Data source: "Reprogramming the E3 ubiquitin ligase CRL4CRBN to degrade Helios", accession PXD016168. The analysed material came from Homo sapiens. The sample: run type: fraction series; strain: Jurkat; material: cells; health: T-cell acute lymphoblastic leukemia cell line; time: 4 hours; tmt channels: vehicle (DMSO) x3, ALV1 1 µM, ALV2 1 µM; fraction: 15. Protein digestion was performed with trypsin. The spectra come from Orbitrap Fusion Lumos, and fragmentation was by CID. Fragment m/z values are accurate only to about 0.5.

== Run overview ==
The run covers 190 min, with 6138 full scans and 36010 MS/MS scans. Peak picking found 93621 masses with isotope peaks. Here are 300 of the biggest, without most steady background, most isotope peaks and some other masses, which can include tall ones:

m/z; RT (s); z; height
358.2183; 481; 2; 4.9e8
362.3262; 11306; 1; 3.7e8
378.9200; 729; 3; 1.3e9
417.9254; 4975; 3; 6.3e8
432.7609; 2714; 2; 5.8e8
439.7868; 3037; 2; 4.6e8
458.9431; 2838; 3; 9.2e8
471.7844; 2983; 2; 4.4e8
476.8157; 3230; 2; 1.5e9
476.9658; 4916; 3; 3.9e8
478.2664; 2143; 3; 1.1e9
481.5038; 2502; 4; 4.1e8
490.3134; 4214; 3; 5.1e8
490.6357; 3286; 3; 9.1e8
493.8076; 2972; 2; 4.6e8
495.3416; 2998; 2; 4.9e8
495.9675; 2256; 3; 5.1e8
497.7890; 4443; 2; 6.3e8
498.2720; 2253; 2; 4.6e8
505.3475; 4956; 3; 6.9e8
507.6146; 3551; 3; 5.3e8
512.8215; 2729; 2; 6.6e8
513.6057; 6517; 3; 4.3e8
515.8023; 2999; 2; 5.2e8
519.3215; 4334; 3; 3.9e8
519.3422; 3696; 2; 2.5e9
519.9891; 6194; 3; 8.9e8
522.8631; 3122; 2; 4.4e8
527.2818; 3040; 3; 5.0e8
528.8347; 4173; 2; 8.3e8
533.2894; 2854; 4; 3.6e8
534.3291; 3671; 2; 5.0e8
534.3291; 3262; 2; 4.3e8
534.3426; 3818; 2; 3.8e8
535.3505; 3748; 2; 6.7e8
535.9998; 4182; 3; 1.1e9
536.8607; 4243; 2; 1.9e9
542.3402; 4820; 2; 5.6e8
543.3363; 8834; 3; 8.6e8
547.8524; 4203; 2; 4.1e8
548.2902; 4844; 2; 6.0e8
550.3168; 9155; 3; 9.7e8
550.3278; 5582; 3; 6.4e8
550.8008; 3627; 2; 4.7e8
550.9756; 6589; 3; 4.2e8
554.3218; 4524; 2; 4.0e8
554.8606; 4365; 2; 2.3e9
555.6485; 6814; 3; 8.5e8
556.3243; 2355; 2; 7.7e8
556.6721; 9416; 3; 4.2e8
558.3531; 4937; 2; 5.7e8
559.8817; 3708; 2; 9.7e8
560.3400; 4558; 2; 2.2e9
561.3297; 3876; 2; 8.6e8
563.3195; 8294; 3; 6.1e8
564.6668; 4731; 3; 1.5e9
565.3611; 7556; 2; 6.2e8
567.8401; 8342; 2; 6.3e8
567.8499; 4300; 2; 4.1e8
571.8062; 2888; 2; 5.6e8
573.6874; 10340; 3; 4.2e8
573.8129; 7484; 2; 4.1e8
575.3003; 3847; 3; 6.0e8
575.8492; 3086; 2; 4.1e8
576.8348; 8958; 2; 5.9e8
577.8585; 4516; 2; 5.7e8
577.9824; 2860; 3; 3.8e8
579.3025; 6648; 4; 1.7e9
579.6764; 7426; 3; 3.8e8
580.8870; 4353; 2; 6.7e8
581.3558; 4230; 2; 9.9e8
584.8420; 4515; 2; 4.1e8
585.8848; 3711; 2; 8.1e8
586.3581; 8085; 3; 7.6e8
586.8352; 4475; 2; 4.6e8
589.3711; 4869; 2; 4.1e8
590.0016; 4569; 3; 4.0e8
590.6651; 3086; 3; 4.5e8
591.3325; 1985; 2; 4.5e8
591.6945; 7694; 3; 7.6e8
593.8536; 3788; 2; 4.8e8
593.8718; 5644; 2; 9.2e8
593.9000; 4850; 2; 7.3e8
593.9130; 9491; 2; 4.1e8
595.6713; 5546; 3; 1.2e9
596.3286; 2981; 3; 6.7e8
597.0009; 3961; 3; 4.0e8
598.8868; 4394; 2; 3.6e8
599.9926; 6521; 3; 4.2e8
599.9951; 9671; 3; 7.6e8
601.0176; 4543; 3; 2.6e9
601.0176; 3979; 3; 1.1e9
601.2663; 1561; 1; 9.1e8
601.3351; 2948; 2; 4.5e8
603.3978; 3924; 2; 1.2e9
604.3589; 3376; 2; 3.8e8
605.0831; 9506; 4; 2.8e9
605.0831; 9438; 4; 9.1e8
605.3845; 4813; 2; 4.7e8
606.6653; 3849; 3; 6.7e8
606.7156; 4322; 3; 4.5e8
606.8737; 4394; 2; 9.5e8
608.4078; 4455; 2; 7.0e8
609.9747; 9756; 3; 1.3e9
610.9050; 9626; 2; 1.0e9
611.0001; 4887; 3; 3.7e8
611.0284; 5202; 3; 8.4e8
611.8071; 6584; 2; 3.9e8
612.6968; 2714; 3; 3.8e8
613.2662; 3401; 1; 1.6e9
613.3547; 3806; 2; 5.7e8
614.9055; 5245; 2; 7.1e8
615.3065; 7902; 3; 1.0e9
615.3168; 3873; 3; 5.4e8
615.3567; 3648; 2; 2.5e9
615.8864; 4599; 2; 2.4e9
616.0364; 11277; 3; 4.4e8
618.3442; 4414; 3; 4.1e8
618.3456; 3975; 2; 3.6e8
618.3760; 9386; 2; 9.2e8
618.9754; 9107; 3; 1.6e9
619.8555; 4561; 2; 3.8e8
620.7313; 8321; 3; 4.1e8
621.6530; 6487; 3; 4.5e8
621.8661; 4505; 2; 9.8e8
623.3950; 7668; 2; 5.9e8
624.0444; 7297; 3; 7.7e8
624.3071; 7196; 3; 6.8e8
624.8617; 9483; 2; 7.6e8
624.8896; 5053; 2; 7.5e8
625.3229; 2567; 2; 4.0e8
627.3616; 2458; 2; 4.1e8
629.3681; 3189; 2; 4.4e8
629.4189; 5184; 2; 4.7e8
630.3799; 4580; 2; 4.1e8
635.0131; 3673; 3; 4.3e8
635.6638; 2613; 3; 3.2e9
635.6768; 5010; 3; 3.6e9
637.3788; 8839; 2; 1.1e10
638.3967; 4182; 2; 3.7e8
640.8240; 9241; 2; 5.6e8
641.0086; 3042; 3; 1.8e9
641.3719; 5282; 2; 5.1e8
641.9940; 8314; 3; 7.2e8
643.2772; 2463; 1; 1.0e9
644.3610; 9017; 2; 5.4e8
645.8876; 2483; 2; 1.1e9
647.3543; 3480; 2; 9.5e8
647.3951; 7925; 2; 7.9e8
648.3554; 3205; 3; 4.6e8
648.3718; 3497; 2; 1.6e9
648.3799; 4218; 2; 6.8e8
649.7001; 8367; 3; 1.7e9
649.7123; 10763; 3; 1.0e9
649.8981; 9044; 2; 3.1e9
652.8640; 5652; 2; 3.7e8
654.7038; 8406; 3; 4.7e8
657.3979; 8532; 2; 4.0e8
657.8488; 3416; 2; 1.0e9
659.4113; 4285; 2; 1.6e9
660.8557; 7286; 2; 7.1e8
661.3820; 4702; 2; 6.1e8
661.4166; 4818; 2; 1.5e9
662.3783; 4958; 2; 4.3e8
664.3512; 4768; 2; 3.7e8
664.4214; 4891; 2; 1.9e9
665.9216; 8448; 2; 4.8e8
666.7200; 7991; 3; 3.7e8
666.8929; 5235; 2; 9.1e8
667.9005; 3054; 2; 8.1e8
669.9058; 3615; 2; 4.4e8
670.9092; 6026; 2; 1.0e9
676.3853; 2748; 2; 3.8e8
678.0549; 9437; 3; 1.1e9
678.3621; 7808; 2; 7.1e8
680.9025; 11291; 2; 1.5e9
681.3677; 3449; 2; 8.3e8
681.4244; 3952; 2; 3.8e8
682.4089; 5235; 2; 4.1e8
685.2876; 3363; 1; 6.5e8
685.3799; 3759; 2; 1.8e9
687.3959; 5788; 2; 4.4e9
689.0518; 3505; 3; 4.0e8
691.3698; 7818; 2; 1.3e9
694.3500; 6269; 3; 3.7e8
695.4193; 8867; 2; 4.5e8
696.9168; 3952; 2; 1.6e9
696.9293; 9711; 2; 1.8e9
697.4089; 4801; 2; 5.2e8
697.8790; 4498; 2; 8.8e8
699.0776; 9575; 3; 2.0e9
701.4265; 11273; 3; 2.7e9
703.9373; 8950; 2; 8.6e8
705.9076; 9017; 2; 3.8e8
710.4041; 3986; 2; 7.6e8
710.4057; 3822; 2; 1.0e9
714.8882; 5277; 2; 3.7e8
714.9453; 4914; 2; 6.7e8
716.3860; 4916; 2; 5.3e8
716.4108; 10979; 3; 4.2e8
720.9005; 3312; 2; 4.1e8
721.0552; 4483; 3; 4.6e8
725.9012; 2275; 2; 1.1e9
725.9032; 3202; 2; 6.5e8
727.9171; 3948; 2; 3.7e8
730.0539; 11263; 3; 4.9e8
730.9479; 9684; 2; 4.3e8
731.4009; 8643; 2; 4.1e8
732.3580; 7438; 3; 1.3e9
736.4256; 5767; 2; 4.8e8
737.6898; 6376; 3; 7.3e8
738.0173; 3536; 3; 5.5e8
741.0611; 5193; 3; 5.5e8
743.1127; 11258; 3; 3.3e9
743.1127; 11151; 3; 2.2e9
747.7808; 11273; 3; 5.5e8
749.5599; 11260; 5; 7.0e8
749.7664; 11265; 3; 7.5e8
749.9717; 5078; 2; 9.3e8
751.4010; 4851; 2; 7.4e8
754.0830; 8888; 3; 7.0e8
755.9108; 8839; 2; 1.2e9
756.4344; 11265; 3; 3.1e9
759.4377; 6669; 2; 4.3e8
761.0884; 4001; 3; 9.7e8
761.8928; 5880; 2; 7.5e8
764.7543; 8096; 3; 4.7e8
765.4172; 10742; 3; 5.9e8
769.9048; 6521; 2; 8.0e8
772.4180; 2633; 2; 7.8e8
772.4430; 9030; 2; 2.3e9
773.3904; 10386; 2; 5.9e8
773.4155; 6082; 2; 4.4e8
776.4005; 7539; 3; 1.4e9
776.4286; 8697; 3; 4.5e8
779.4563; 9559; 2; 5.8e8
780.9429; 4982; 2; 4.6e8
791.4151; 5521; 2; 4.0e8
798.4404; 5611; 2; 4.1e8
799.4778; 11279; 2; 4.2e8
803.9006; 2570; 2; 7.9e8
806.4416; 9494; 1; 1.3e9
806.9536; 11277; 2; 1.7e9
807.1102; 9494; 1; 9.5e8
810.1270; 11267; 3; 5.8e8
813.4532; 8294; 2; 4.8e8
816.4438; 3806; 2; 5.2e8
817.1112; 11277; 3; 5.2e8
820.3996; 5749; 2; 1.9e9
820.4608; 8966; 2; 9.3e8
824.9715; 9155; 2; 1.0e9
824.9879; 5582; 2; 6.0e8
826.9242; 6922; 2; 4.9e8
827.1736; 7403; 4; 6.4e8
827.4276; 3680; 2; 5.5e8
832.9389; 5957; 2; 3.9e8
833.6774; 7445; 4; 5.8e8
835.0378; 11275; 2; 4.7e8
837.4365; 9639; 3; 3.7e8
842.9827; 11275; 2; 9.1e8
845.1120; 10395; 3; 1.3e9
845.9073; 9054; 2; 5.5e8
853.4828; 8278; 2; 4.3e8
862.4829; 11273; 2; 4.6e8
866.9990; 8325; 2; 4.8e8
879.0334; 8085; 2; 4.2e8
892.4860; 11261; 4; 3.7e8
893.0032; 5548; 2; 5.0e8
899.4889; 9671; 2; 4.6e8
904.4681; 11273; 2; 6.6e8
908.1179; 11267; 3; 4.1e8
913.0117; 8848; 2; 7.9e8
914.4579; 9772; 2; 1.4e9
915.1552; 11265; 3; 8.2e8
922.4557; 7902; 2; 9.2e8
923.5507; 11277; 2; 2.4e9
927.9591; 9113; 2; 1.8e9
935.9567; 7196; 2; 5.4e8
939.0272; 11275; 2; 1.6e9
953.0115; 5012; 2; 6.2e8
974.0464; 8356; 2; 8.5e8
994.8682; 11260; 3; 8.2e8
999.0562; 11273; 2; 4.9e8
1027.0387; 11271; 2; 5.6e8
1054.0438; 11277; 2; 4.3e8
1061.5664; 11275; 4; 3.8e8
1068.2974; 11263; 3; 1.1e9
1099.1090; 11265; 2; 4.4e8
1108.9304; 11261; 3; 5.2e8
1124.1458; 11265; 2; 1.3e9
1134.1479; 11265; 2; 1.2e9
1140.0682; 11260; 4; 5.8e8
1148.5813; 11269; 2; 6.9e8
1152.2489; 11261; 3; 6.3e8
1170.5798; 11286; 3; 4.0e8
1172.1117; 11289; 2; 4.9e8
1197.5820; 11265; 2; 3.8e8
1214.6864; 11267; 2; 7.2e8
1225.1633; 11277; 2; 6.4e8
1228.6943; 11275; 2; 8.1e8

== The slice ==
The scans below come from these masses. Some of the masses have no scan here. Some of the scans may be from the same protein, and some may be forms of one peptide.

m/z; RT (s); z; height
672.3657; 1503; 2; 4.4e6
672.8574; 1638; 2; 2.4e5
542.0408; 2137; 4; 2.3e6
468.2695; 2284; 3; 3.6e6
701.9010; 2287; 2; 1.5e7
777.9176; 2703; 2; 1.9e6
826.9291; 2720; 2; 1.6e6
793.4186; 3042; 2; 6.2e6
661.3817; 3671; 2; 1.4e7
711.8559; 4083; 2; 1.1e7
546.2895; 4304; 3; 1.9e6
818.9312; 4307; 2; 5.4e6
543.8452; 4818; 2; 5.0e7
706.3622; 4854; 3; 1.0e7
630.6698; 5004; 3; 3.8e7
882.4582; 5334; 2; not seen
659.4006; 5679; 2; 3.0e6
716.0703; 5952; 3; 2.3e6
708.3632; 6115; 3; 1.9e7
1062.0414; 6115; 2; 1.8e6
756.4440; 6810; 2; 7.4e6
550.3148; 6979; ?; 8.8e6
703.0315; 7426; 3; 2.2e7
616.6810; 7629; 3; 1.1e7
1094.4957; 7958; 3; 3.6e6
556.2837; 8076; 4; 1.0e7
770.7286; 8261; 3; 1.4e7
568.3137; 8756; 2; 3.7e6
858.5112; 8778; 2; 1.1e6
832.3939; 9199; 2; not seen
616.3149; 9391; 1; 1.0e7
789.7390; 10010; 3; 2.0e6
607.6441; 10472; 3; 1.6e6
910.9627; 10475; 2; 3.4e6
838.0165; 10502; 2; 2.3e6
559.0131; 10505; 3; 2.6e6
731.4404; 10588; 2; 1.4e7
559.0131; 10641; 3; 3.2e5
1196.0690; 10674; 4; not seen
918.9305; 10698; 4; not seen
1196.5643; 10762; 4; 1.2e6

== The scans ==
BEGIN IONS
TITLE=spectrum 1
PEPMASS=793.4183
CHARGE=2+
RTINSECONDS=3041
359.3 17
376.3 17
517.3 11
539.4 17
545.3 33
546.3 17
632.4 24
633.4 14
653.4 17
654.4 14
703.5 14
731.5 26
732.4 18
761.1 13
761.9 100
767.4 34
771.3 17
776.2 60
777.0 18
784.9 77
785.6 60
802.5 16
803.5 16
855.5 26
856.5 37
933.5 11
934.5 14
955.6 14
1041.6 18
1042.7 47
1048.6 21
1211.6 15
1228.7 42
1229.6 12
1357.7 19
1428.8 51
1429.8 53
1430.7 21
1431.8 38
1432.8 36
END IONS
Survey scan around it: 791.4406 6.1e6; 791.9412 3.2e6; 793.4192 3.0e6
Likeliest peptide: (+229.16)-EGESVAMNYK(+229.16) (99%)
Protein: Protein FAM219A (FAM219A, Q8IW50)
Assigned peaks: b1 359.3; y1 376.3; a3 517.3; y2 539.4; b3 545.3; b4 632.4; y3 653.4; b5 731.5; prec-18^2+ 784.9; b6 802.5; y5 855.5; b7 933.5; y7 1041.6

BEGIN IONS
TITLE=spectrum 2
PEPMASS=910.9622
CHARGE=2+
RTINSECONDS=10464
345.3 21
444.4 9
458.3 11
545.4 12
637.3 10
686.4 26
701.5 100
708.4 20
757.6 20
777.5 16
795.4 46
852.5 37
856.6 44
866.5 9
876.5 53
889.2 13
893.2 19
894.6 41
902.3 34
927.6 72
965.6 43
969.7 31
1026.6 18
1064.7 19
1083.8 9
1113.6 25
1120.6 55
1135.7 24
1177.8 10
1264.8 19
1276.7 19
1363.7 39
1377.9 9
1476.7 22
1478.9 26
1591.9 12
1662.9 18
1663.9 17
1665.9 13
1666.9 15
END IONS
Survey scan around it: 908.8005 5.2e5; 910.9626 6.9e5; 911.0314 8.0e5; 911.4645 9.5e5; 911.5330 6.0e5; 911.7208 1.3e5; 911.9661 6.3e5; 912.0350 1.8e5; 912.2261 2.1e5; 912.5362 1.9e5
Likeliest peptide: (+229.16)-DLSYSVPEGPWWR (99%)
Protein: ATP-binding cassette sub-family G member 1 (ABCG1, P45844)
Assigned peaks: b1 345.3; b2 458.3; b3 545.4; y5 701.5; b4 708.4; b5-18 777.5; b5 795.4; a6 866.5; b6-18 876.5; b6 894.6; prec-18^2+ 902.3; y7 927.6; y8 1026.6; y9 1113.6; b8 1120.6; b9 1177.8; y10 1276.7; y11 1363.7; y12 1476.7

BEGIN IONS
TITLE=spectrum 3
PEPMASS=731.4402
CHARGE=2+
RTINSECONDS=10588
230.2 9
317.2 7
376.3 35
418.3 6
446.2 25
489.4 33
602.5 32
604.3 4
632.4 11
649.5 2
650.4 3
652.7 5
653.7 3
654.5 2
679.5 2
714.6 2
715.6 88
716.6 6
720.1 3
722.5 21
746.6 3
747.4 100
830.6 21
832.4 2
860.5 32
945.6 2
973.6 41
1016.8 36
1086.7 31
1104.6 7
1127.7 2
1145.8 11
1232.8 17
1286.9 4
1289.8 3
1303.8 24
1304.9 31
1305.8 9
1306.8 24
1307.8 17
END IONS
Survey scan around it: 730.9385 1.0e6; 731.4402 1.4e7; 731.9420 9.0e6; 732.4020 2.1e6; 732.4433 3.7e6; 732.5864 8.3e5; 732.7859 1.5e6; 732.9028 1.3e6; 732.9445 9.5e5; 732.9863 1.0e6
Likeliest peptide: (+229.16)-SEWDILLK(+229.16) (99%)
Protein: S-adenosylmethionine decarboxylase proenzyme (AMD1, P17707)
Assigned peaks: b1 317.2; y1 376.3; a2 418.3; b2 446.2; y2 489.4; y3 602.5; a3 604.3; b3 632.4; y4 715.6; y4 isotope 716.6; prec-18^2+ 722.5; b4 747.4; y5 830.6; a5 832.4; b5 860.5; a6 945.6; b6 973.6; y6 1016.8; b7 1086.7; y7-18 1127.7; y7 1145.8

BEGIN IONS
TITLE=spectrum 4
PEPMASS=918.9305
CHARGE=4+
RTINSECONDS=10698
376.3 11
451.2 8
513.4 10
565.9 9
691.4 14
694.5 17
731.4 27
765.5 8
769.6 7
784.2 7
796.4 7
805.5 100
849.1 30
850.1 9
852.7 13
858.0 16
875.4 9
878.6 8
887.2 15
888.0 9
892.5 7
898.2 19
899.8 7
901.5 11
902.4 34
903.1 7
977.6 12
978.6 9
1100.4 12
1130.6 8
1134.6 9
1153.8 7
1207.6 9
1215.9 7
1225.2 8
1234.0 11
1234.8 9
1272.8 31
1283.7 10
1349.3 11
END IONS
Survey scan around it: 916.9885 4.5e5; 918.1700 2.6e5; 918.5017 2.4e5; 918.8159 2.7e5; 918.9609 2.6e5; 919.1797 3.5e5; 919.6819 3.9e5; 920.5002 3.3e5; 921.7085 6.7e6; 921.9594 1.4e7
Likeliest peptide: (+229.16)-EDYQLVMVC(+57.02)DGDWEHC(+57.02)YLPSAFSQHK(+229.16) (99%)
Protein: E3 ubiquitin-protein ligase RNF213 (RNF213, Q63HN8)
Assigned peaks: y1 376.3; y2 513.4; y8^2+ 565.9; y16^3+ 731.4; b4 765.5; y17^3+ 769.6; y11^2+ 784.2; y12^2+ 852.7; y5 875.4; b5 878.6; y20^3+ 899.8; b6 977.6; b6 isotope 978.6; y8 1130.6; y17^2+ 1153.8; b8 1207.6; b17^2+ 1215.9; y18^2+ 1234.0

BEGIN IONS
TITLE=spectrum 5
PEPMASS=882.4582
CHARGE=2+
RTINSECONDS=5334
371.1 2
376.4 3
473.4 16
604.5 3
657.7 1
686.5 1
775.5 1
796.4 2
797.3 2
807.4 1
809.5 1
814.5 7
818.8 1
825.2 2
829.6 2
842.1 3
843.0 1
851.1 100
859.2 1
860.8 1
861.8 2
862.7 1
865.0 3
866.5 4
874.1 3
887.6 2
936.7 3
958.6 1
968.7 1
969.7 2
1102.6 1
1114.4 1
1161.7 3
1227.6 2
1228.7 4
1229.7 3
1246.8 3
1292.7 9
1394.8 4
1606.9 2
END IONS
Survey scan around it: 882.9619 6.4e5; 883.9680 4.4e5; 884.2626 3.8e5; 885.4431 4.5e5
Likeliest peptide: not identified

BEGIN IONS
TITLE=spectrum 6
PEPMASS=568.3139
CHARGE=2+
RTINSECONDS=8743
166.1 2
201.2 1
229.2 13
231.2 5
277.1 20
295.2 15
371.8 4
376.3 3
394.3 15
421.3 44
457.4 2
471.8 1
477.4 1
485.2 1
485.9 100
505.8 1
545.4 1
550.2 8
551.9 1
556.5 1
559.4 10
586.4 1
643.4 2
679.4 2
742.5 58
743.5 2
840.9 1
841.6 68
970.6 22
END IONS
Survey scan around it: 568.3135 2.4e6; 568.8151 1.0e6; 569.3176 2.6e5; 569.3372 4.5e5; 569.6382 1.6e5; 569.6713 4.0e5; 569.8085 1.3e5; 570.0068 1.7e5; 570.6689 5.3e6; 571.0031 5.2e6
Likeliest peptide: (+229.16)-LNEGVVEF (99%)
Protein: Serine/arginine-rich splicing factor 5 (SRSF5, Q13243)
Assigned peaks: y1 166.1; y2-18 277.1; y2 295.2; y3-18 376.3; y3 394.3; b2 457.4; y5 550.2; prec-18^2+ 559.4; b3 586.4; b4 643.4; b5 742.5; b5 isotope 743.5; b6 841.6; b7 970.6

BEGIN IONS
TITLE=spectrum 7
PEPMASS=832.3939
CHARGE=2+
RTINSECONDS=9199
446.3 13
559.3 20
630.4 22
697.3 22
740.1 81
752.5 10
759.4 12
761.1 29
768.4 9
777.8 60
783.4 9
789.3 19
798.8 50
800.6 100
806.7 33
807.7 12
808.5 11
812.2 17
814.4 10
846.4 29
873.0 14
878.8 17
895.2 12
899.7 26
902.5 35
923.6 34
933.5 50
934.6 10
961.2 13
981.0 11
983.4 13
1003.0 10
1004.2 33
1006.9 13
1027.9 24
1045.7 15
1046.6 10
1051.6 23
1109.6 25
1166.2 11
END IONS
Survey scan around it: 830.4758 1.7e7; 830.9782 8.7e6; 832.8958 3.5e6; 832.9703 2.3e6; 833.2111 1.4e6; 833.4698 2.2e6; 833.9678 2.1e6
Likeliest peptide: no confident match

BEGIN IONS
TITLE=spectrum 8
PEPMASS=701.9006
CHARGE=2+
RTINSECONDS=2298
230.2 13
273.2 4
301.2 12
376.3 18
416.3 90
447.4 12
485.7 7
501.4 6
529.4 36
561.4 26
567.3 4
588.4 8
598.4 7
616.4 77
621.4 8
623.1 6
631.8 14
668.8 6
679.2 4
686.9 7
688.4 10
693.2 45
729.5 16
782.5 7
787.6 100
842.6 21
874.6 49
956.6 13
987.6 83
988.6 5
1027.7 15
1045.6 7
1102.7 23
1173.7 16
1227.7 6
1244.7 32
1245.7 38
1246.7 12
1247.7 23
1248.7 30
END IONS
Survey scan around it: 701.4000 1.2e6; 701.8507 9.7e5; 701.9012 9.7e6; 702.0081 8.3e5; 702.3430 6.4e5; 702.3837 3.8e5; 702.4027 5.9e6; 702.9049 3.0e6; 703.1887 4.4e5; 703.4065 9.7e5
Likeliest peptide: (+229.16)-ADLSPENAK(+229.16) (99%)
Protein: E3 ubiquitin-protein ligase RNF213 (RNF213, Q63HN8)
Assigned peaks: a1 273.2; b1 301.2; y1 376.3; b2 416.3; y2 447.4; a3 501.4; b3 529.4; y3 561.4; a4 588.4; b4-18 598.4; b4 616.4; prec-18^2+ 693.2; y5 787.6; b6 842.6; y6 874.6; b7 956.6; y7 987.6; y7 isotope 988.6; b8 1027.7; y8 1102.7

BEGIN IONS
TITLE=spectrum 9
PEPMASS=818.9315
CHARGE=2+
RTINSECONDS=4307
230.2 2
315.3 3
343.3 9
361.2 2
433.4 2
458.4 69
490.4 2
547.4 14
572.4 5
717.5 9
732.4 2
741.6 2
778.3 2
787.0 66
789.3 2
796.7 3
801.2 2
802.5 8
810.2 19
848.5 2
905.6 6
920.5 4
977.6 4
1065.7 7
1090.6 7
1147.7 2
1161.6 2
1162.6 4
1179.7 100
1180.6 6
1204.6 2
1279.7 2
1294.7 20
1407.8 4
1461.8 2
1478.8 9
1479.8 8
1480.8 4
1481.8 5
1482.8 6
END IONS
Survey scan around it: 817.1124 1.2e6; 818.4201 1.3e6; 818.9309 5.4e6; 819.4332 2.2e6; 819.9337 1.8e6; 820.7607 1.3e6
Likeliest peptide: (+229.16)-LN(+0.98)NC(+57.02)GMGIGGGK(+229.16) (90%) or (+229.16)-LNN(+0.98)C(+57.02)GMGIGGGK(+229.16) (10%)
Protein: Ran GTPase-activating protein 1 (RANGAP1, P46060)
Assigned peaks (first sequence): a1 315.3; b1 343.3; y2 433.4; b2 458.4; y3 490.4; y4 547.4; b3 572.4; y6 717.5; b4 732.4; prec-18^2+ 810.2; y7 848.5; y8 905.6; b6 920.5; b7 977.6; y9 1065.7; b8 1090.6; b9 1147.7; y10-18 1161.6; y10-17 1162.6; y10 1179.7; y10 isotope 1180.6; b10 1204.6; y11 1294.7

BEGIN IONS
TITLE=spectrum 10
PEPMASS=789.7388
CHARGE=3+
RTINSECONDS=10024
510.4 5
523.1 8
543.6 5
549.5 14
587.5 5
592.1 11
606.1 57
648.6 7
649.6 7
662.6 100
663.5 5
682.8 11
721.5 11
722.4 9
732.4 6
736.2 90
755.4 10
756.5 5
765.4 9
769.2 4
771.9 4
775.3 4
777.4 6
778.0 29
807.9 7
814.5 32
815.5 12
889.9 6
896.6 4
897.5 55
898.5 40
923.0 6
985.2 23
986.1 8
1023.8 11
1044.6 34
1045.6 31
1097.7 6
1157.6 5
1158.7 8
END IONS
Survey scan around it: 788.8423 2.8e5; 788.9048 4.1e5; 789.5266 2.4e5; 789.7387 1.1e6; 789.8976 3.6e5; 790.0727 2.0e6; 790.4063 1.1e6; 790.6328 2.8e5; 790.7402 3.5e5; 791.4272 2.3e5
Likeliest peptide: (+229.16)-HSC(+57.02)TVPEGLLFPAEYYVR (90%)
Protein: Partner and localizer of BRCA2 (PALB2, Q86YC2)
Assigned peaks: y8^2+ 523.1; b8^2+ 549.5; b9^2+ 606.1; b10^2+ 662.6; b11^2+ 736.2; y13^2+ 777.4; b5 814.5; b5 isotope 815.5; y7 897.5; y7 isotope 898.5; y8 1044.6; b8 1097.7; y9 1157.6

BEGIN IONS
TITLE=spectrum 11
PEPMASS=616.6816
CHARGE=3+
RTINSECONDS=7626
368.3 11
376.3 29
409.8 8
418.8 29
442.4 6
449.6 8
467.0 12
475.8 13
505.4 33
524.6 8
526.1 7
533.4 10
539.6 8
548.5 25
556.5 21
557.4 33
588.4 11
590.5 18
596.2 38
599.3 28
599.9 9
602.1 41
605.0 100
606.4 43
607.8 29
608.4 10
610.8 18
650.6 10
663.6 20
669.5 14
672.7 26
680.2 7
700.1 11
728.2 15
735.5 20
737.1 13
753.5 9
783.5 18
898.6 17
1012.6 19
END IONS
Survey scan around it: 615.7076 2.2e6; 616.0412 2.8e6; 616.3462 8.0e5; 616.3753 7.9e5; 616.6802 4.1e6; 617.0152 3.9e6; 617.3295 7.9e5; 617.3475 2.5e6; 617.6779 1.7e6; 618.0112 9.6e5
Likeliest peptide: unknown

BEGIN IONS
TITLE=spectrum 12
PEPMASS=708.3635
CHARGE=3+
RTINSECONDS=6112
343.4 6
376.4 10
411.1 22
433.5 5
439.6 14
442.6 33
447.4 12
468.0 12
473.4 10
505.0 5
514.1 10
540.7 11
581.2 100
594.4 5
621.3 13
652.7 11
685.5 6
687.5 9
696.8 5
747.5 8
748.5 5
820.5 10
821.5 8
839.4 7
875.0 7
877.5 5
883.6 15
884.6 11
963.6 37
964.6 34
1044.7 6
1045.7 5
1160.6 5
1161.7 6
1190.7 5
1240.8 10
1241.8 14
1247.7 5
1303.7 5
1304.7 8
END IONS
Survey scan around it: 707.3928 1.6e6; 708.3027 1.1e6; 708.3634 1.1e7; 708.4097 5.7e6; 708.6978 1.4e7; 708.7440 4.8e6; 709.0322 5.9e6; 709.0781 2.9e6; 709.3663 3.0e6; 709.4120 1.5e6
Likeliest peptide: (+229.16)-AADFLSEPEGGPEM(+15.99)AK(+229.16) (99%)
Protein: E3 ubiquitin-protein ligase RNF213 (RNF213, Q63HN8)
Assigned peaks: y1 376.4; y5^2+ 411.1; y6^2+ 439.6; y2 447.4; y7^2+ 468.0; y9^2+ 581.2; y3 594.4; b11^2+ 652.7; b5 747.5; b5 isotope 748.5; y5 820.5; y6 877.5; b7 963.6; y9 1160.6; b11 1303.7

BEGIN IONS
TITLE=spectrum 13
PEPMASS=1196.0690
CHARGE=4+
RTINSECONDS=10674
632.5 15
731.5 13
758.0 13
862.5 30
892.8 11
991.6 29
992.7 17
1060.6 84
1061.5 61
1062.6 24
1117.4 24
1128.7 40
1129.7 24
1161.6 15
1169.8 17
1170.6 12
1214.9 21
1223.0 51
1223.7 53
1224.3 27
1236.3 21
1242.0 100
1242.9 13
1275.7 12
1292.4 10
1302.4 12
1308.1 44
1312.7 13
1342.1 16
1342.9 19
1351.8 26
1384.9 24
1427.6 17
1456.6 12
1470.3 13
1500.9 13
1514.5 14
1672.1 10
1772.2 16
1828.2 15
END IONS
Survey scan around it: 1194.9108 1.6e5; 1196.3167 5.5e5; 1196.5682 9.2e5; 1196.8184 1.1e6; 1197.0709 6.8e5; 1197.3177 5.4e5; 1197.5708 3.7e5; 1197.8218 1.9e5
Likeliest peptide: (+229.16)-NLNMENDPNNEEIDEVTHPNGNYDTELQALHEMVQQK(+229.16) (90%)
Protein: Phosphoinositide 3-kinase regulatory subunit 4 (PIK3R4, Q99570)
Assigned peaks: y3 632.5; y4 731.5; b11^2+ 758.0; y5 862.5; y13^2+ 892.8; y6 991.6; y6 isotope 992.7; b7 1060.6; b7 isotope 1061.5; y17^2+ 1117.4; y7 1128.7; y7 isotope 1129.7; b18^2+ 1169.8; y19^2+ 1223.0; y9 1312.7; y21^2+ 1342.1; b22-18^2+ 1351.8

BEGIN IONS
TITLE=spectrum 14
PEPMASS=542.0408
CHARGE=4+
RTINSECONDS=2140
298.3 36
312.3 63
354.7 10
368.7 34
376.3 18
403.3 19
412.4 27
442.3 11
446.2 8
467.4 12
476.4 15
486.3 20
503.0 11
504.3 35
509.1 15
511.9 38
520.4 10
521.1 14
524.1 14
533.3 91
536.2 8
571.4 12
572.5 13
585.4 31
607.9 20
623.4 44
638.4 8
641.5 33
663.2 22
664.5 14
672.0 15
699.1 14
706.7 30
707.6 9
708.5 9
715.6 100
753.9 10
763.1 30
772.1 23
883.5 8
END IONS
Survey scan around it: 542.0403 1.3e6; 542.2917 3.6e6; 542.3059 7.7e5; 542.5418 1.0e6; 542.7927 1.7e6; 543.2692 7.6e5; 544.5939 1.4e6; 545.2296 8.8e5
Likeliest peptide: (+229.16)-QQHLSQAFINQHTVER (99%)
Protein: Zinc finger CCCH domain-containing protein 8 (ZC3H8, Q8N5P1)
Assigned peaks: b3^2+ 312.3; b4^2+ 368.7; y3 403.3; b5^2+ 412.4; y7^2+ or y11-18^3+ 442.3; b6^2+ 476.4; b2 486.3; y4 504.3; b7^2+ 511.9; y9^2+ 572.5; b8^2+ 585.4; y10^2+ 607.9; b3 623.4; y11^2+ 672.0; b10^2+ 699.1; y12^2+ 715.6; b11-18^2+ 753.9; b11^2+ 763.1; y13^2+ 772.1; y7 883.5

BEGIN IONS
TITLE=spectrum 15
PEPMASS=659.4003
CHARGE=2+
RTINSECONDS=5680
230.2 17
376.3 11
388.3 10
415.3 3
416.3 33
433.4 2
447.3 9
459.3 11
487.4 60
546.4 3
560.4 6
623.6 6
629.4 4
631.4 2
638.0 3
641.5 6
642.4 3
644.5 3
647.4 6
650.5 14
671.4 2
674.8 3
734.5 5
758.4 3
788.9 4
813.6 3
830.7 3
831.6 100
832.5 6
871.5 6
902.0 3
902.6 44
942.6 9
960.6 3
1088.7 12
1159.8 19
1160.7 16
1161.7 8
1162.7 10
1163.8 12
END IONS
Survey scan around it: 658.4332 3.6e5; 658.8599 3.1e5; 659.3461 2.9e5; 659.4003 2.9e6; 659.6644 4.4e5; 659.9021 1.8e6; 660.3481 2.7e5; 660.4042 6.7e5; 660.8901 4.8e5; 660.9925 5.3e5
Likeliest peptide: (+229.16)-WAPSSLAK(+229.16) (99%)
Protein: a variant or close relative of E3 ubiquitin-protein ligase RNF213 (RNF213, Q63HN8)
Assigned peaks: y1 376.3; a1 388.3; b1 416.3; y2 447.3; a2 459.3; b2 487.4; y3 560.4; y4-18 629.4; y4 647.4; prec-18^2+ 650.5; b4 671.4; y5 734.5; b5 758.4; y6-18 813.6; y6 831.6; y6 isotope 832.5; b6 871.5; y7 902.6; b7 942.6

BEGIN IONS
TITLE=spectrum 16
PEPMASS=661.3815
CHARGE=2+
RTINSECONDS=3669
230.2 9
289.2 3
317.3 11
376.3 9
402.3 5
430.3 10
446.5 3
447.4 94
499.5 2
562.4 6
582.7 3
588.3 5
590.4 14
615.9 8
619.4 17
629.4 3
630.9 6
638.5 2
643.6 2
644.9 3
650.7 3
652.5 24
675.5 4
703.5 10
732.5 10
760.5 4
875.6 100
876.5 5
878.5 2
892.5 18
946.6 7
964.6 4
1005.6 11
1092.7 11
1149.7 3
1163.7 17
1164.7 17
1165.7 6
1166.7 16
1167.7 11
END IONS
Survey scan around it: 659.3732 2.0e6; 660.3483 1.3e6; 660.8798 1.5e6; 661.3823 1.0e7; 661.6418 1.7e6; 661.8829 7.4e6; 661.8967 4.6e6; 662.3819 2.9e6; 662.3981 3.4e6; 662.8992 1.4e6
Likeliest peptide: (+229.16)-SIC(+57.02)LGDAK(+229.16) (99%)
Protein: E3 ubiquitin-protein ligase RNF213 (RNF213, Q63HN8)
Assigned peaks: a1 289.2; b1 317.3; y1 376.3; a2 402.3; b2 430.3; y2 447.4; b3 590.4; y4 619.4; prec-18^2+ 652.5; a4 675.5; b4 703.5; y5 732.5; b5 760.5; b6 875.6; b6 isotope 876.5; y6 892.5; b7 946.6; y7 1005.6

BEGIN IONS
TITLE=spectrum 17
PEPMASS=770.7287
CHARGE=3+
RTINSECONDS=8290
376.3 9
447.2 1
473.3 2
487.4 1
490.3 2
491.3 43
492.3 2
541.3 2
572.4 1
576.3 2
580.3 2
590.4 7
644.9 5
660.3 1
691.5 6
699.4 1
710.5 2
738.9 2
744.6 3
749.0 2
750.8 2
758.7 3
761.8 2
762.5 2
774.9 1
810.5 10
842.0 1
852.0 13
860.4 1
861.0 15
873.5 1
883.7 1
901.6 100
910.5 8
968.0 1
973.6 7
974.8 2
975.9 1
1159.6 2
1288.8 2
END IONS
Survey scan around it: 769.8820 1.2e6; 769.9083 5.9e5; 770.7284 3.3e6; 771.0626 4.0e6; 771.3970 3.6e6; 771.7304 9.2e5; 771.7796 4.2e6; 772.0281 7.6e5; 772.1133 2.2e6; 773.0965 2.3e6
Likeliest peptide: (+229.16)-TTDGQQIWEMEATVDK(+229.16) (99%)
Protein: Nuclear factor of activated T-cells, cytoplasmic 2 (NFATC2, Q13469)
Assigned peaks: y1 376.3; y2-18 473.3; y2 491.3; y2 isotope 492.3; b8^2+ 580.3; y3 590.4; b9^2+ 644.9; y4 691.5; b10^2+ 710.5; y5-18 744.6; b12^2+ 810.5; b13-18^2+ 852.0; b13^2+ 861.0; b14-18^2+ 901.6; b14^2+ 910.5; b7 973.6; b8 1159.6; b9 1288.8

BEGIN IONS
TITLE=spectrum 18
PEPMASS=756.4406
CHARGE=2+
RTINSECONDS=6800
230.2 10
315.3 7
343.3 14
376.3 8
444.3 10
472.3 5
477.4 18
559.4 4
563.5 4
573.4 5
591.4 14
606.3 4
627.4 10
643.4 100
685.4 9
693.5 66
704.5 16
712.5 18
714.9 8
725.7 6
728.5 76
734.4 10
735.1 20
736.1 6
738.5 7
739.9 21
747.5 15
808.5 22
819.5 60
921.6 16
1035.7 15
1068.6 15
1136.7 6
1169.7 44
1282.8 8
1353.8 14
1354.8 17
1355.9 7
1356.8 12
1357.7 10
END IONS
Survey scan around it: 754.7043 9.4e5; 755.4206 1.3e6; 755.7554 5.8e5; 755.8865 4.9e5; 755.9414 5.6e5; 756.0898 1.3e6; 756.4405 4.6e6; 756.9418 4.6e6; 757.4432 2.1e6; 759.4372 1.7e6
Likeliest peptide: (+229.16)-ITFIDSETK(+229.16) (99%)
Protein: Serine/threonine-protein kinase 35 (STK35, Q8TDR2)
Assigned peaks: a1 315.3; b1 343.3; y1 376.3; b2 444.3; y2 477.4; a3 563.5; b3-18 573.4; b3 591.4; y3 606.3; y4 693.5; b4 704.5; prec-18^2+ 747.5; y5 808.5; b5 819.5; y6 921.6; b7 1035.7; y7 1068.6; b8 1136.7; y8 1169.7

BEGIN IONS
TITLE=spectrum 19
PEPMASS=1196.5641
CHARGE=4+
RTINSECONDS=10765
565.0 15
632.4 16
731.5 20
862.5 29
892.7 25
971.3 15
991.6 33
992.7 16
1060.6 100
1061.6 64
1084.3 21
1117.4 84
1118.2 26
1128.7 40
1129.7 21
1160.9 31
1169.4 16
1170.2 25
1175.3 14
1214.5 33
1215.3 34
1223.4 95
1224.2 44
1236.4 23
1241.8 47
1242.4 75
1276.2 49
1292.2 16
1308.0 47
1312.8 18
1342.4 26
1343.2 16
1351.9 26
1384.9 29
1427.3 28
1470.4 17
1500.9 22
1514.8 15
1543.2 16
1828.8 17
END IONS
Likeliest peptide: (+229.16)-NLNMENDPNNEEIDEVTHPN(+0.98)GNYDTELQALHEMVQQK(+229.16) selected as M+1 (70%) or (+229.16)-NLNMENDPNNEEIDEVTHPNGN(+0.98)YDTELQALHEMVQQK(+229.16) selected as M+1 (10%)
Protein: Phosphoinositide 3-kinase regulatory subunit 4 (PIK3R4, Q99570), if the peptide is right
Assigned peaks (first sequence): y7^2+ 565.0; y3 632.4; y4 731.5; y5 862.5; y13^2+ 892.7; y23^3+ 971.3; y6 991.6; y6 isotope 992.7; b7 1060.6; b7 isotope 1061.6; y17^2+ 1117.4; y7 1128.7; y7 isotope 1129.7; b18^2+ 1169.4; y19^2+ 1223.4; y8 1241.8; b32^3+ 1308.0; y9 1312.8; y21^2+ 1342.4; b35^3+ 1427.3; b11 1514.8

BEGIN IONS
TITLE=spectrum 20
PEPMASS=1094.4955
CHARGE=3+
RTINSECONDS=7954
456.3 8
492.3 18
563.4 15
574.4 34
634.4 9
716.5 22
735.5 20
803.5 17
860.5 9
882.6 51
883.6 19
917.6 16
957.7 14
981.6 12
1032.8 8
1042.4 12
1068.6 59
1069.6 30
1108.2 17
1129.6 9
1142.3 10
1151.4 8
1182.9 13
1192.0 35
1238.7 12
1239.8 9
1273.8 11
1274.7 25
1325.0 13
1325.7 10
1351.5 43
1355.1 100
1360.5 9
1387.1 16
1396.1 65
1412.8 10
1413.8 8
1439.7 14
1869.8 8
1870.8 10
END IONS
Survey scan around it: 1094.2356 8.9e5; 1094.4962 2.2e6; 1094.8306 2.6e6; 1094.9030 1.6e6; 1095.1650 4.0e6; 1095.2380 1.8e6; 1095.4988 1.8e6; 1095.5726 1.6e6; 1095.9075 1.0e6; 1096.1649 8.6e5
Likeliest peptide: (+229.16)-QEGTASGGPDGSC(+57.02)DSSFSSGISVFTAASTER (99%)
Protein: Protein VAC14 homolog (VAC14, Q08AM6)
Assigned peaks: y4 492.3; y5 563.4; y6 634.4; b5 716.5; y7 735.5; b6 803.5; b7 860.5; y8 882.6; y8 isotope 883.6; b8 917.6; y9 981.6; y10 1068.6; y10 isotope 1069.6; b10 1129.6; b22-18^2+ 1142.3; b22^2+ 1151.4; y23^2+ 1182.9; b23-18^2+ 1192.0; y12 1238.7; y12 isotope 1239.8; b12 1273.8; b25^2+ 1325.0; y13 1325.7; b26-18^2+ 1351.5; b26^2+ 1360.5; y14 1412.8; y14 isotope 1413.8; b17 1869.8; b17 isotope 1870.8

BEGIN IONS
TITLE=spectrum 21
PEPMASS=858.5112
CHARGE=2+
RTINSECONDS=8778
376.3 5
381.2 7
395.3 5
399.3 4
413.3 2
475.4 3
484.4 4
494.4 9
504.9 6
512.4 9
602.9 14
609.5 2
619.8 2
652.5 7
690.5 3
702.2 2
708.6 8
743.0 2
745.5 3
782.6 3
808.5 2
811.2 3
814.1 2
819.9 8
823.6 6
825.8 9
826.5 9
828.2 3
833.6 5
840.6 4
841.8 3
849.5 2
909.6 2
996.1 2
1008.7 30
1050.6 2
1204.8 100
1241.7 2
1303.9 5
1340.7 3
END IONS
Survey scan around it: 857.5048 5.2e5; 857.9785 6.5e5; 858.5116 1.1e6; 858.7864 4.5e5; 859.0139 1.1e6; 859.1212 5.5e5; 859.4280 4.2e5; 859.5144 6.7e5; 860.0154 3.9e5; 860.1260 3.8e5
Likeliest peptide: LLSVVPVPEGYSVK(+229.16) (99%)
Protein: Adipose-secreted signaling protein (ADISSP, Q9GZN8)
Assigned peaks: y1 376.3; b4-18 395.3; b4 413.3; y2 475.4; a5 484.4; b5-18 494.4; y7^2+ 504.9; b5 512.4; y9^2+ 602.9; b6 609.5; y10^2+ 652.5; b7-18 690.5; b7 708.6; y12^2+ 745.5; y5 782.6; prec-18^2+ 849.5; y7 1008.7; y9 1204.8; b12 1241.7; y10 1303.9; b13 1340.7

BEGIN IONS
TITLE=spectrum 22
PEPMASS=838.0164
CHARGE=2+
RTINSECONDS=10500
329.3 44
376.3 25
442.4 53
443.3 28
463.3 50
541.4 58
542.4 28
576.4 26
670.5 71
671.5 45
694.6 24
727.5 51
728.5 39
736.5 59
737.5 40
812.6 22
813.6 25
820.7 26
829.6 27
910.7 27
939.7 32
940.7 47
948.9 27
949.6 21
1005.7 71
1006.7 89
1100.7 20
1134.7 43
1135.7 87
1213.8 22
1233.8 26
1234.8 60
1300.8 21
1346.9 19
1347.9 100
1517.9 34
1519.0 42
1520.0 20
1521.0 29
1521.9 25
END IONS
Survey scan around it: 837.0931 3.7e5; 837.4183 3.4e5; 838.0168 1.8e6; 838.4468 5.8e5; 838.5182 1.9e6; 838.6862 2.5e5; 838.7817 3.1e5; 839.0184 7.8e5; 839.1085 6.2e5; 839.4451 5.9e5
Likeliest peptide: (+229.16)-VLVEGIVC(+57.02)ISK(+229.16) (99%)
Protein: E3 ubiquitin-protein ligase RNF213 (RNF213, Q63HN8)
Assigned peaks: b1 329.3; y1 376.3; b2 442.4; y2 463.3; b3 541.4; b3 isotope 542.4; y3 576.4; b4 670.5; b5 727.5; y4 736.5; a6 812.6; b7 939.7; y7 1005.7; y8 1134.7; y9 1233.8; y10 1346.9

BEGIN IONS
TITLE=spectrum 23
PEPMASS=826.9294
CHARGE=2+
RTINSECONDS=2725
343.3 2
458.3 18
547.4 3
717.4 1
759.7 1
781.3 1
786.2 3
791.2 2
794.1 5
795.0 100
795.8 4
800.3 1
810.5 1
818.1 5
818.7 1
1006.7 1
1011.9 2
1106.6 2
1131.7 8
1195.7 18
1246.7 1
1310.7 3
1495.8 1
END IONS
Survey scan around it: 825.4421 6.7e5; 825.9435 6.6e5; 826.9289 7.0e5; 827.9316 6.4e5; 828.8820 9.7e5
Relative to scan 9, the neutral mass is about 16.00 Da heavier. The peaks in common include that scan's b1, b2 and y4. Moved by the same mass: that scan's b8 to 1106.6, y10 to 1195.7, y11 to 1310.7.
Likeliest peptide: (+229.16)-LN(+0.98)NC(+57.02)GM(+15.99)GIGGGK(+229.16) (80%)
Protein: Ran GTPase-activating protein 1 (RANGAP1, P46060), if the peptide is right
Assigned peaks: b1 343.3; b2 458.3; y4 547.4; prec-18^2+ 818.1; b8 1106.6; y10 1195.7; y11 1310.7

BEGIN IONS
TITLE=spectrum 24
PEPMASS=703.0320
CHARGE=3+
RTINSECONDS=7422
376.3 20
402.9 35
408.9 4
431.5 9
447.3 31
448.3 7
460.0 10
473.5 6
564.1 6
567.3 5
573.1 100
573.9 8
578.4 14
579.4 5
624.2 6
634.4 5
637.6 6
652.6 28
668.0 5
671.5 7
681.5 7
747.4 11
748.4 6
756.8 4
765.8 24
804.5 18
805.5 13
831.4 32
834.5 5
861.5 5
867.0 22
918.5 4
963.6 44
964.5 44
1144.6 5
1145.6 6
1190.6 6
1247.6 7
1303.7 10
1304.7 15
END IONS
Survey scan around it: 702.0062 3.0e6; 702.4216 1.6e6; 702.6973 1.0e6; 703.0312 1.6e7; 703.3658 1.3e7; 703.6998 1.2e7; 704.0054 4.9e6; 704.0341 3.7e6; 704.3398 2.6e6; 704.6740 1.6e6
Compared with scan 12, the neutral mass is about 15.99 Da lighter. The peaks in common include that scan's b5, b7, b11, b11^2+, y1 and y2. Moved by the same mass, divided by the ion's charge: scan 12's y3 to 578.4, y5 to 804.5, y5^2+ to 402.9, y6 to 861.5, y6^2+ to 431.5.
Likeliest peptide: (+229.16)-AADFLSEPEGGPEMAK(+229.16) (99%)
Protein: E3 ubiquitin-protein ligase RNF213 (RNF213, Q63HN8)
Assigned peaks: y1 376.3; y5^2+ 402.9; y6^2+ 431.5; y2 447.3; y2 isotope 448.3; y7^2+ 460.0; y9^2+ 573.1; y3 578.4; y3 isotope 579.4; b4 634.4; y10^2+ 637.6; b11^2+ 652.6; b5 747.4; b5 isotope 748.4; b13^2+ 765.8; y5 804.5; b6 834.5; y6 861.5; y7 918.5; b7 963.6; y9 1144.6; b11 1303.7

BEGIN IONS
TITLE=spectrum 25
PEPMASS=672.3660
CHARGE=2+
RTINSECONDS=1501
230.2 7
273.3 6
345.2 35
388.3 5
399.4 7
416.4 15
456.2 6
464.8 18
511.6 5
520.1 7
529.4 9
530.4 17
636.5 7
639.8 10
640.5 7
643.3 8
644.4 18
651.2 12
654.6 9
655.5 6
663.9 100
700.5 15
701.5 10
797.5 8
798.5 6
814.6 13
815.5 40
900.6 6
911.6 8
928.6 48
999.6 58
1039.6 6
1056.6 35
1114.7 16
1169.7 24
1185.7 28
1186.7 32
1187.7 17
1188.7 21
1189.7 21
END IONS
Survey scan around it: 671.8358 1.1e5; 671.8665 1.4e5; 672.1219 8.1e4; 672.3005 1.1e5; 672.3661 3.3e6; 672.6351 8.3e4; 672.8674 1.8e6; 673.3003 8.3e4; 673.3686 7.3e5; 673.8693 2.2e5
Likeliest peptide: (+229.16)-DANNGNLQLR (99%)
Protein: Lupus La protein (SSB, P05455)
Assigned peaks: b1 345.2; a2 388.3; y3 or b2 416.4; y8^2+ 464.8; y4 529.4; b3 530.4; b4 644.4; y6 700.5; b5 701.5; y7 814.6; b6 815.5; a7 900.6; y8 928.6; y9 999.6; b8-17 1039.6; b8 1056.6; b9 1169.7

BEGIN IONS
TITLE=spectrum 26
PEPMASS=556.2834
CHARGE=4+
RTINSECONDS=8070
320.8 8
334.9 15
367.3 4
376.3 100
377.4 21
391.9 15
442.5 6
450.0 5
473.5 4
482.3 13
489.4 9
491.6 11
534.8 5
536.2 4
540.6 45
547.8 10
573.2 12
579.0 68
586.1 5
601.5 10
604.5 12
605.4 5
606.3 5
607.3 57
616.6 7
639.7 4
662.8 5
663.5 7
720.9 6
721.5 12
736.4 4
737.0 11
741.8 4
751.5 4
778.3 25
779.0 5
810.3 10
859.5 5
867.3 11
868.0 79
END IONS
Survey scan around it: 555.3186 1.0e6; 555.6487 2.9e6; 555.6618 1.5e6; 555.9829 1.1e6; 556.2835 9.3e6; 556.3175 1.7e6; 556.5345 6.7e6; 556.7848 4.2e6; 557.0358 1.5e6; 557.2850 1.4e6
Likeliest peptide: (+229.16)-HDWNYEHLFM(+15.99)DIK(+229.16) (99%)
Protein: E3 ubiquitin-protein ligase RNF213 (RNF213, Q63HN8)
Assigned peaks: b3^2+ 334.9; b1 367.3; y1 376.3; y1 isotope 377.4; b4^2+ 391.9; y5^2+ 450.0; b2 482.3; y2 489.4; b9^3+ 491.6; b10^3+ 540.6; b11^3+ 579.0; y3 604.5; y3 isotope 605.4; b7^2+ 606.3; y8^2+ 639.7; b8^2+ 662.8; y9^2+ 720.9; b9^2+ 736.4; y4 751.5; y10^2+ 778.3; b10^2+ 810.3; b11^2+ 867.3

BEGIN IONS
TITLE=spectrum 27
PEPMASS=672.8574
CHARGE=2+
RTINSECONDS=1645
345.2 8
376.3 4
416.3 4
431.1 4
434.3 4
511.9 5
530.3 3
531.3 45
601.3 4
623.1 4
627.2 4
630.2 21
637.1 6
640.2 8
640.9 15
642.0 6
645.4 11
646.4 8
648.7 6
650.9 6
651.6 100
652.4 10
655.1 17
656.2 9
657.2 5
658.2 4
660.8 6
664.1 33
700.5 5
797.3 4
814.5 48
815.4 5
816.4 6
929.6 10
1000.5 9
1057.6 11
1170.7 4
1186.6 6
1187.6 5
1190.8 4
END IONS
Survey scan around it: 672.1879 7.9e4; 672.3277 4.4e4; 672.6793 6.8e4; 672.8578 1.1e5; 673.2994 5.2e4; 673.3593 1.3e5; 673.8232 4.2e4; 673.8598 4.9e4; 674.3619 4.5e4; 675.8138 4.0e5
Compared with scan 25, this peptide measures about 0.98 Da heavier. Recurring here: that scan's b1, y6 and y7.
Likeliest peptide: (+229.16)-DAN(+0.98)NGNLQLR (80%) or (+229.16)-DANN(+0.98)GNLQLR (15%)
Protein: Lupus La protein (SSB, P05455)
Assigned peaks (first sequence): b1 345.2; b3 531.3; b4-18 627.2; b4 645.4; prec-18^2+ 664.1; y6 700.5; y7 814.5; y7 isotope 815.4; b6 816.4; y8 or b7 929.6; y9 1000.5; b8 1057.6; b9 1170.7

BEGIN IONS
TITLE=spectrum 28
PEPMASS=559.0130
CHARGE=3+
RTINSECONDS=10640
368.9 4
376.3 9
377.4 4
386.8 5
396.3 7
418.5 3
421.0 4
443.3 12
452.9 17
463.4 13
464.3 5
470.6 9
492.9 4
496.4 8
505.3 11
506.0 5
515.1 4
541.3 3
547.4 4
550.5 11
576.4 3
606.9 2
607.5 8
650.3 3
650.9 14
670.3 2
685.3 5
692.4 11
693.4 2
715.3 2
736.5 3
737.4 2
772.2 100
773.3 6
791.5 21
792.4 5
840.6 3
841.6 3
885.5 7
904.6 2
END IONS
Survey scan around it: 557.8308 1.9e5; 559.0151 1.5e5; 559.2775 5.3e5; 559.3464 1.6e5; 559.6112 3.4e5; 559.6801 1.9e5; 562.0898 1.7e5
The same neutral mass as scan 22, in a different charge state, but 2 min later. Shared peaks include scan 22's b4, y1, y2, y3 and y4.
Likeliest peptide: (+229.16)-VLVEGIVC(+57.02)ISK(+229.16) (90%)
Protein: E3 ubiquitin-protein ligase RNF213 (RNF213, Q63HN8)
Assigned peaks: y1 376.3; y5^2+ 418.5; y2 463.4; y2 isotope 464.3; b7^2+ 470.6; b8^2+ 550.5; y3 576.4; b9^2+ 606.9; b4 670.3; y4 736.5; b6 840.6

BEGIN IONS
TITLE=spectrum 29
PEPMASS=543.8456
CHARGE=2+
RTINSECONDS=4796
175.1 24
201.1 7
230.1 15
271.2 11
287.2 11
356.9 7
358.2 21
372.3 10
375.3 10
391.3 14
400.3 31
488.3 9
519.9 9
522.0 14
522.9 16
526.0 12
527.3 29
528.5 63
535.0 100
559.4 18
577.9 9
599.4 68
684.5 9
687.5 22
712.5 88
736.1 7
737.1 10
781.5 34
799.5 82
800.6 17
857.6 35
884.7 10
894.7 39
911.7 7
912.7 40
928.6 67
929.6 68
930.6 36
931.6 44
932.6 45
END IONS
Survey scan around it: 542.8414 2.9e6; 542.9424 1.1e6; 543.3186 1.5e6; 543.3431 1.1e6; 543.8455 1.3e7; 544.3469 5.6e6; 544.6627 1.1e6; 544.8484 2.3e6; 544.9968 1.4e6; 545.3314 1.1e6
Likeliest peptide: (+229.16)-GLQALSLR (99%)
Protein: E3 ubiquitin-protein ligase RNF213 (RNF213, Q63HN8)
Assigned peaks: y1 175.1; y2-17 or y5-18^2+ 271.2; b1 287.2; y3-17 358.2; a2 372.3; y3 375.3; b2 400.3; y4 488.3; b3 528.5; prec-18^2+ 535.0; y5 559.4; b4 599.4; a5 684.5; y6 687.5; b5 712.5; b6-18 781.5; b6 799.5; y7 800.6; a7 884.7; b7 912.7

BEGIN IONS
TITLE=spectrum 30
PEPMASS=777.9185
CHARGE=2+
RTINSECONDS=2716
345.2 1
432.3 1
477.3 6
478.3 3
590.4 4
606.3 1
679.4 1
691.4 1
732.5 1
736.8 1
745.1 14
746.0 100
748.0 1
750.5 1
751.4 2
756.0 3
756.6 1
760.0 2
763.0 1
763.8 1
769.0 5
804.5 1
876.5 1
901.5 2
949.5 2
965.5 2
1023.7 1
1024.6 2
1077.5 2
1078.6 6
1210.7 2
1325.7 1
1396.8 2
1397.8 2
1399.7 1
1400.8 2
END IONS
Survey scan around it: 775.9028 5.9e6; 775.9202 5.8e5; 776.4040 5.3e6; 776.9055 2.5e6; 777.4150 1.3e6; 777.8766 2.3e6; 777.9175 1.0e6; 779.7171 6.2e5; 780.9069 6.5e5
Likeliest peptide: (+229.16)-DSVC(+57.02)LASDTK(+229.16) selected as M+1 (90%)
Protein: Partner and localizer of BRCA2 (PALB2, Q86YC2)
Assigned peaks: y2 477.3; y4 679.4; b5 804.5; b8 1077.5

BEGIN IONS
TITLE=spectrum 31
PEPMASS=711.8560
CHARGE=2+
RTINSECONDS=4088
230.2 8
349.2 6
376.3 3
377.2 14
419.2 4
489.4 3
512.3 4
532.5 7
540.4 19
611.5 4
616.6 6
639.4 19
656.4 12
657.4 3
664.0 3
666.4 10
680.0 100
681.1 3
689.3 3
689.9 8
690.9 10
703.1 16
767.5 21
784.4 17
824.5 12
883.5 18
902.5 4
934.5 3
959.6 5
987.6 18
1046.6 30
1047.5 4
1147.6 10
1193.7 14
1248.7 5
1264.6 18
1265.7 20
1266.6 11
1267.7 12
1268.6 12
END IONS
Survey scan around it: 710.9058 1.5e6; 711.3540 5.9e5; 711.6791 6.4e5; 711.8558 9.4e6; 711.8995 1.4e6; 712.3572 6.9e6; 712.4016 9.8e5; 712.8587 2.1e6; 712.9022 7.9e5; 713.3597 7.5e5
Likeliest peptide: (+229.16)-FYVQGYC(+57.02)TR (99%)
Protein: Zinc finger CCCH domain-containing protein 8 (ZC3H8, Q8N5P1)
Assigned peaks: a1 349.2; b1 377.2; y3-17 419.2; a2 512.3; b2 540.4; a3 611.5; b3 639.4; y5 656.4; y5 isotope 657.4; prec-18^2+ 703.1; b4 767.5; y6 784.4; b5 824.5; y7 883.5; a6 959.6; b6 987.6; y8 1046.6; y8 isotope 1047.5; b7 1147.6; b8 1248.7

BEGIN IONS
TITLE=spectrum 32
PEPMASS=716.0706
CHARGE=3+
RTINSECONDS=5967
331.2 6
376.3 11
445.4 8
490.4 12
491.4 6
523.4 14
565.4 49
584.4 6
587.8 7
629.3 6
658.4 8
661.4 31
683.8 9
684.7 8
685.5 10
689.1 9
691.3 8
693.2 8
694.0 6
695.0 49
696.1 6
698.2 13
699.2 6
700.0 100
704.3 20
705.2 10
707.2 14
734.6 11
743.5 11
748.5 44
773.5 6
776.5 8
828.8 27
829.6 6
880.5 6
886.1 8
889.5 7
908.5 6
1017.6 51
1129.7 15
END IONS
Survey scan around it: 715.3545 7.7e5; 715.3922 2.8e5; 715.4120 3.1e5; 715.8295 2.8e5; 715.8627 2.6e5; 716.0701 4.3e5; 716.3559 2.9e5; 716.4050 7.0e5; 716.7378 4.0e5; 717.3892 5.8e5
Likeliest peptide: (+229.16)-TLAGM(+15.99)GLQPGNISPTSK(+229.16) (90%)
Protein: Protein kinase C eta type (PRKCH, P24723)
Assigned peaks: b1 331.2; y1 376.3; y2-18 or b7^2+ 445.4; y9^2+ 565.4; y10^2+ 629.3; y4 661.4; b12^2+ 700.0; b13-18^2+ 734.6; b13^2+ 743.5; y5 748.5; b6 776.5; b16^2+ 886.1; b7 889.5; y16^2+ 908.5; b8 1017.6; y9 1129.7

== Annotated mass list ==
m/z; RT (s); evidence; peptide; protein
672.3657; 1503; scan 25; (+229.16)-DANNGNLQLR; SSB
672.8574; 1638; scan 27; (+229.16)-DAN(+0.98)NGNLQLR (site uncertain); SSB
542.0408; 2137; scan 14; (+229.16)-QQHLSQAFINQHTVER; ZC3H8
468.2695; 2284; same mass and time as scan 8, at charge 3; (+229.16)-ADLSPENAK(+229.16); RNF213
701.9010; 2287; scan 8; (+229.16)-ADLSPENAK(+229.16); RNF213
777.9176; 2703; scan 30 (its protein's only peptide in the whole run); (+229.16)-DSVC(+57.02)LASDTK(+229.16) selected as M+1; PALB2 (rests on one peptide)
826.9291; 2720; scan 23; (+229.16)-LN(+0.98)NC(+57.02)GM(+15.99)GIGGGK(+229.16) (uncertain); RANGAP1, if the peptide is right
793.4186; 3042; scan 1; (+229.16)-EGESVAMNYK(+229.16); FAM219A
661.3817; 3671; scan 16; (+229.16)-SIC(+57.02)LGDAK(+229.16); RNF213
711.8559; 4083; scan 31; (+229.16)-FYVQGYC(+57.02)TR; ZC3H8
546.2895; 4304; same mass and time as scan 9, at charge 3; (+229.16)-LN(+0.98)NC(+57.02)GMGIGGGK(+229.16) (site uncertain); RANGAP1
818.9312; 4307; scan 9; (+229.16)-LN(+0.98)NC(+57.02)GMGIGGGK(+229.16) (site uncertain); RANGAP1
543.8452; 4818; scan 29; (+229.16)-GLQALSLR; RNF213
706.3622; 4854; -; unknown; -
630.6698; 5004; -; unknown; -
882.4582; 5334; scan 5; unknown; -
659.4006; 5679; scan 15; (+229.16)-WAPSSLAK(+229.16); a variant or close relative of RNF213
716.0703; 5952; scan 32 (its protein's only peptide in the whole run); (+229.16)-TLAGM(+15.99)GLQPGNISPTSK(+229.16); PRKCH (rests on one peptide)
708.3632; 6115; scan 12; (+229.16)-AADFLSEPEGGPEM(+15.99)AK(+229.16); RNF213
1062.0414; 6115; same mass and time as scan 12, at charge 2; (+229.16)-AADFLSEPEGGPEM(+15.99)AK(+229.16); RNF213
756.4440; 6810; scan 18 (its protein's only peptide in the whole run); (+229.16)-ITFIDSETK(+229.16); STK35 (rests on one peptide)
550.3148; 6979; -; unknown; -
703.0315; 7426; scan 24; (+229.16)-AADFLSEPEGGPEMAK(+229.16); RNF213
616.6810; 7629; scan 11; unknown; -
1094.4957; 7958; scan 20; (+229.16)-QEGTASGGPDGSC(+57.02)DSSFSSGISVFTAASTER; VAC14
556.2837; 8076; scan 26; (+229.16)-HDWNYEHLFM(+15.99)DIK(+229.16); RNF213
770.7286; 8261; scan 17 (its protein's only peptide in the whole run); (+229.16)-TTDGQQIWEMEATVDK(+229.16); NFATC2 (rests on one peptide)
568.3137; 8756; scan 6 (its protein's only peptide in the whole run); (+229.16)-LNEGVVEF; SRSF5 (rests on one peptide)
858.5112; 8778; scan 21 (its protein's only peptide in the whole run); LLSVVPVPEGYSVK(+229.16); ADISSP (rests on one peptide)
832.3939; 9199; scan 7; unknown; -
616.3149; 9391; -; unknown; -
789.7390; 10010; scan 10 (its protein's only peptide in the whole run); (+229.16)-HSC(+57.02)TVPEGLLFPAEYYVR; PALB2 (rests on one peptide)
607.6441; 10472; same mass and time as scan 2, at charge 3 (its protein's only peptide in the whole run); (+229.16)-DLSYSVPEGPWWR; ABCG1 (rests on one peptide)
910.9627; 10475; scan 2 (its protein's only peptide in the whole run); (+229.16)-DLSYSVPEGPWWR; ABCG1 (rests on one peptide)
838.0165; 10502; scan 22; (+229.16)-VLVEGIVC(+57.02)ISK(+229.16); RNF213
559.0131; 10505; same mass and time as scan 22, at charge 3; (+229.16)-VLVEGIVC(+57.02)ISK(+229.16); RNF213
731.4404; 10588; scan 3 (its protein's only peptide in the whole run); (+229.16)-SEWDILLK(+229.16); AMD1 (rests on one peptide)
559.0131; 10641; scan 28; (+229.16)-VLVEGIVC(+57.02)ISK(+229.16); RNF213
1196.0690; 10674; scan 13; (+229.16)-NLNMENDPNNEEIDEVTHPNGNYDTELQALHEMVQQK(+229.16); PIK3R4
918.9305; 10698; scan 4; (+229.16)-EDYQLVMVC(+57.02)DGDWEHC(+57.02)YLPSAFSQHK(+229.16); RNF213
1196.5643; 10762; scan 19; (+229.16)-NLNMENDPNNEEIDEVTHPN(+0.98)GNYDTELQALHEMVQQK(+229.16) selected as M+1 (uncertain); PIK3R4, if the peptide is right

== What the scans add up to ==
- Scans 4, 8, 12, 15, 16, 22, 24, 26, 28 and 29: 8 peptides of E3 ubiquitin-protein ligase RNF213 (RNF213, Q63HN8) or of its close relatives.
- Scans 10 and 30: 2 peptides of Partner and localizer of BRCA2 (PALB2, Q86YC2). These scans cover residues 394-411 and 765-774 of its 1186 residues.
- Scans 14 and 31: 2 peptides of Zinc finger CCCH domain-containing protein 8 (ZC3H8, Q8N5P1). These scans cover residues 176-191 and 228-236 of its 291 residues.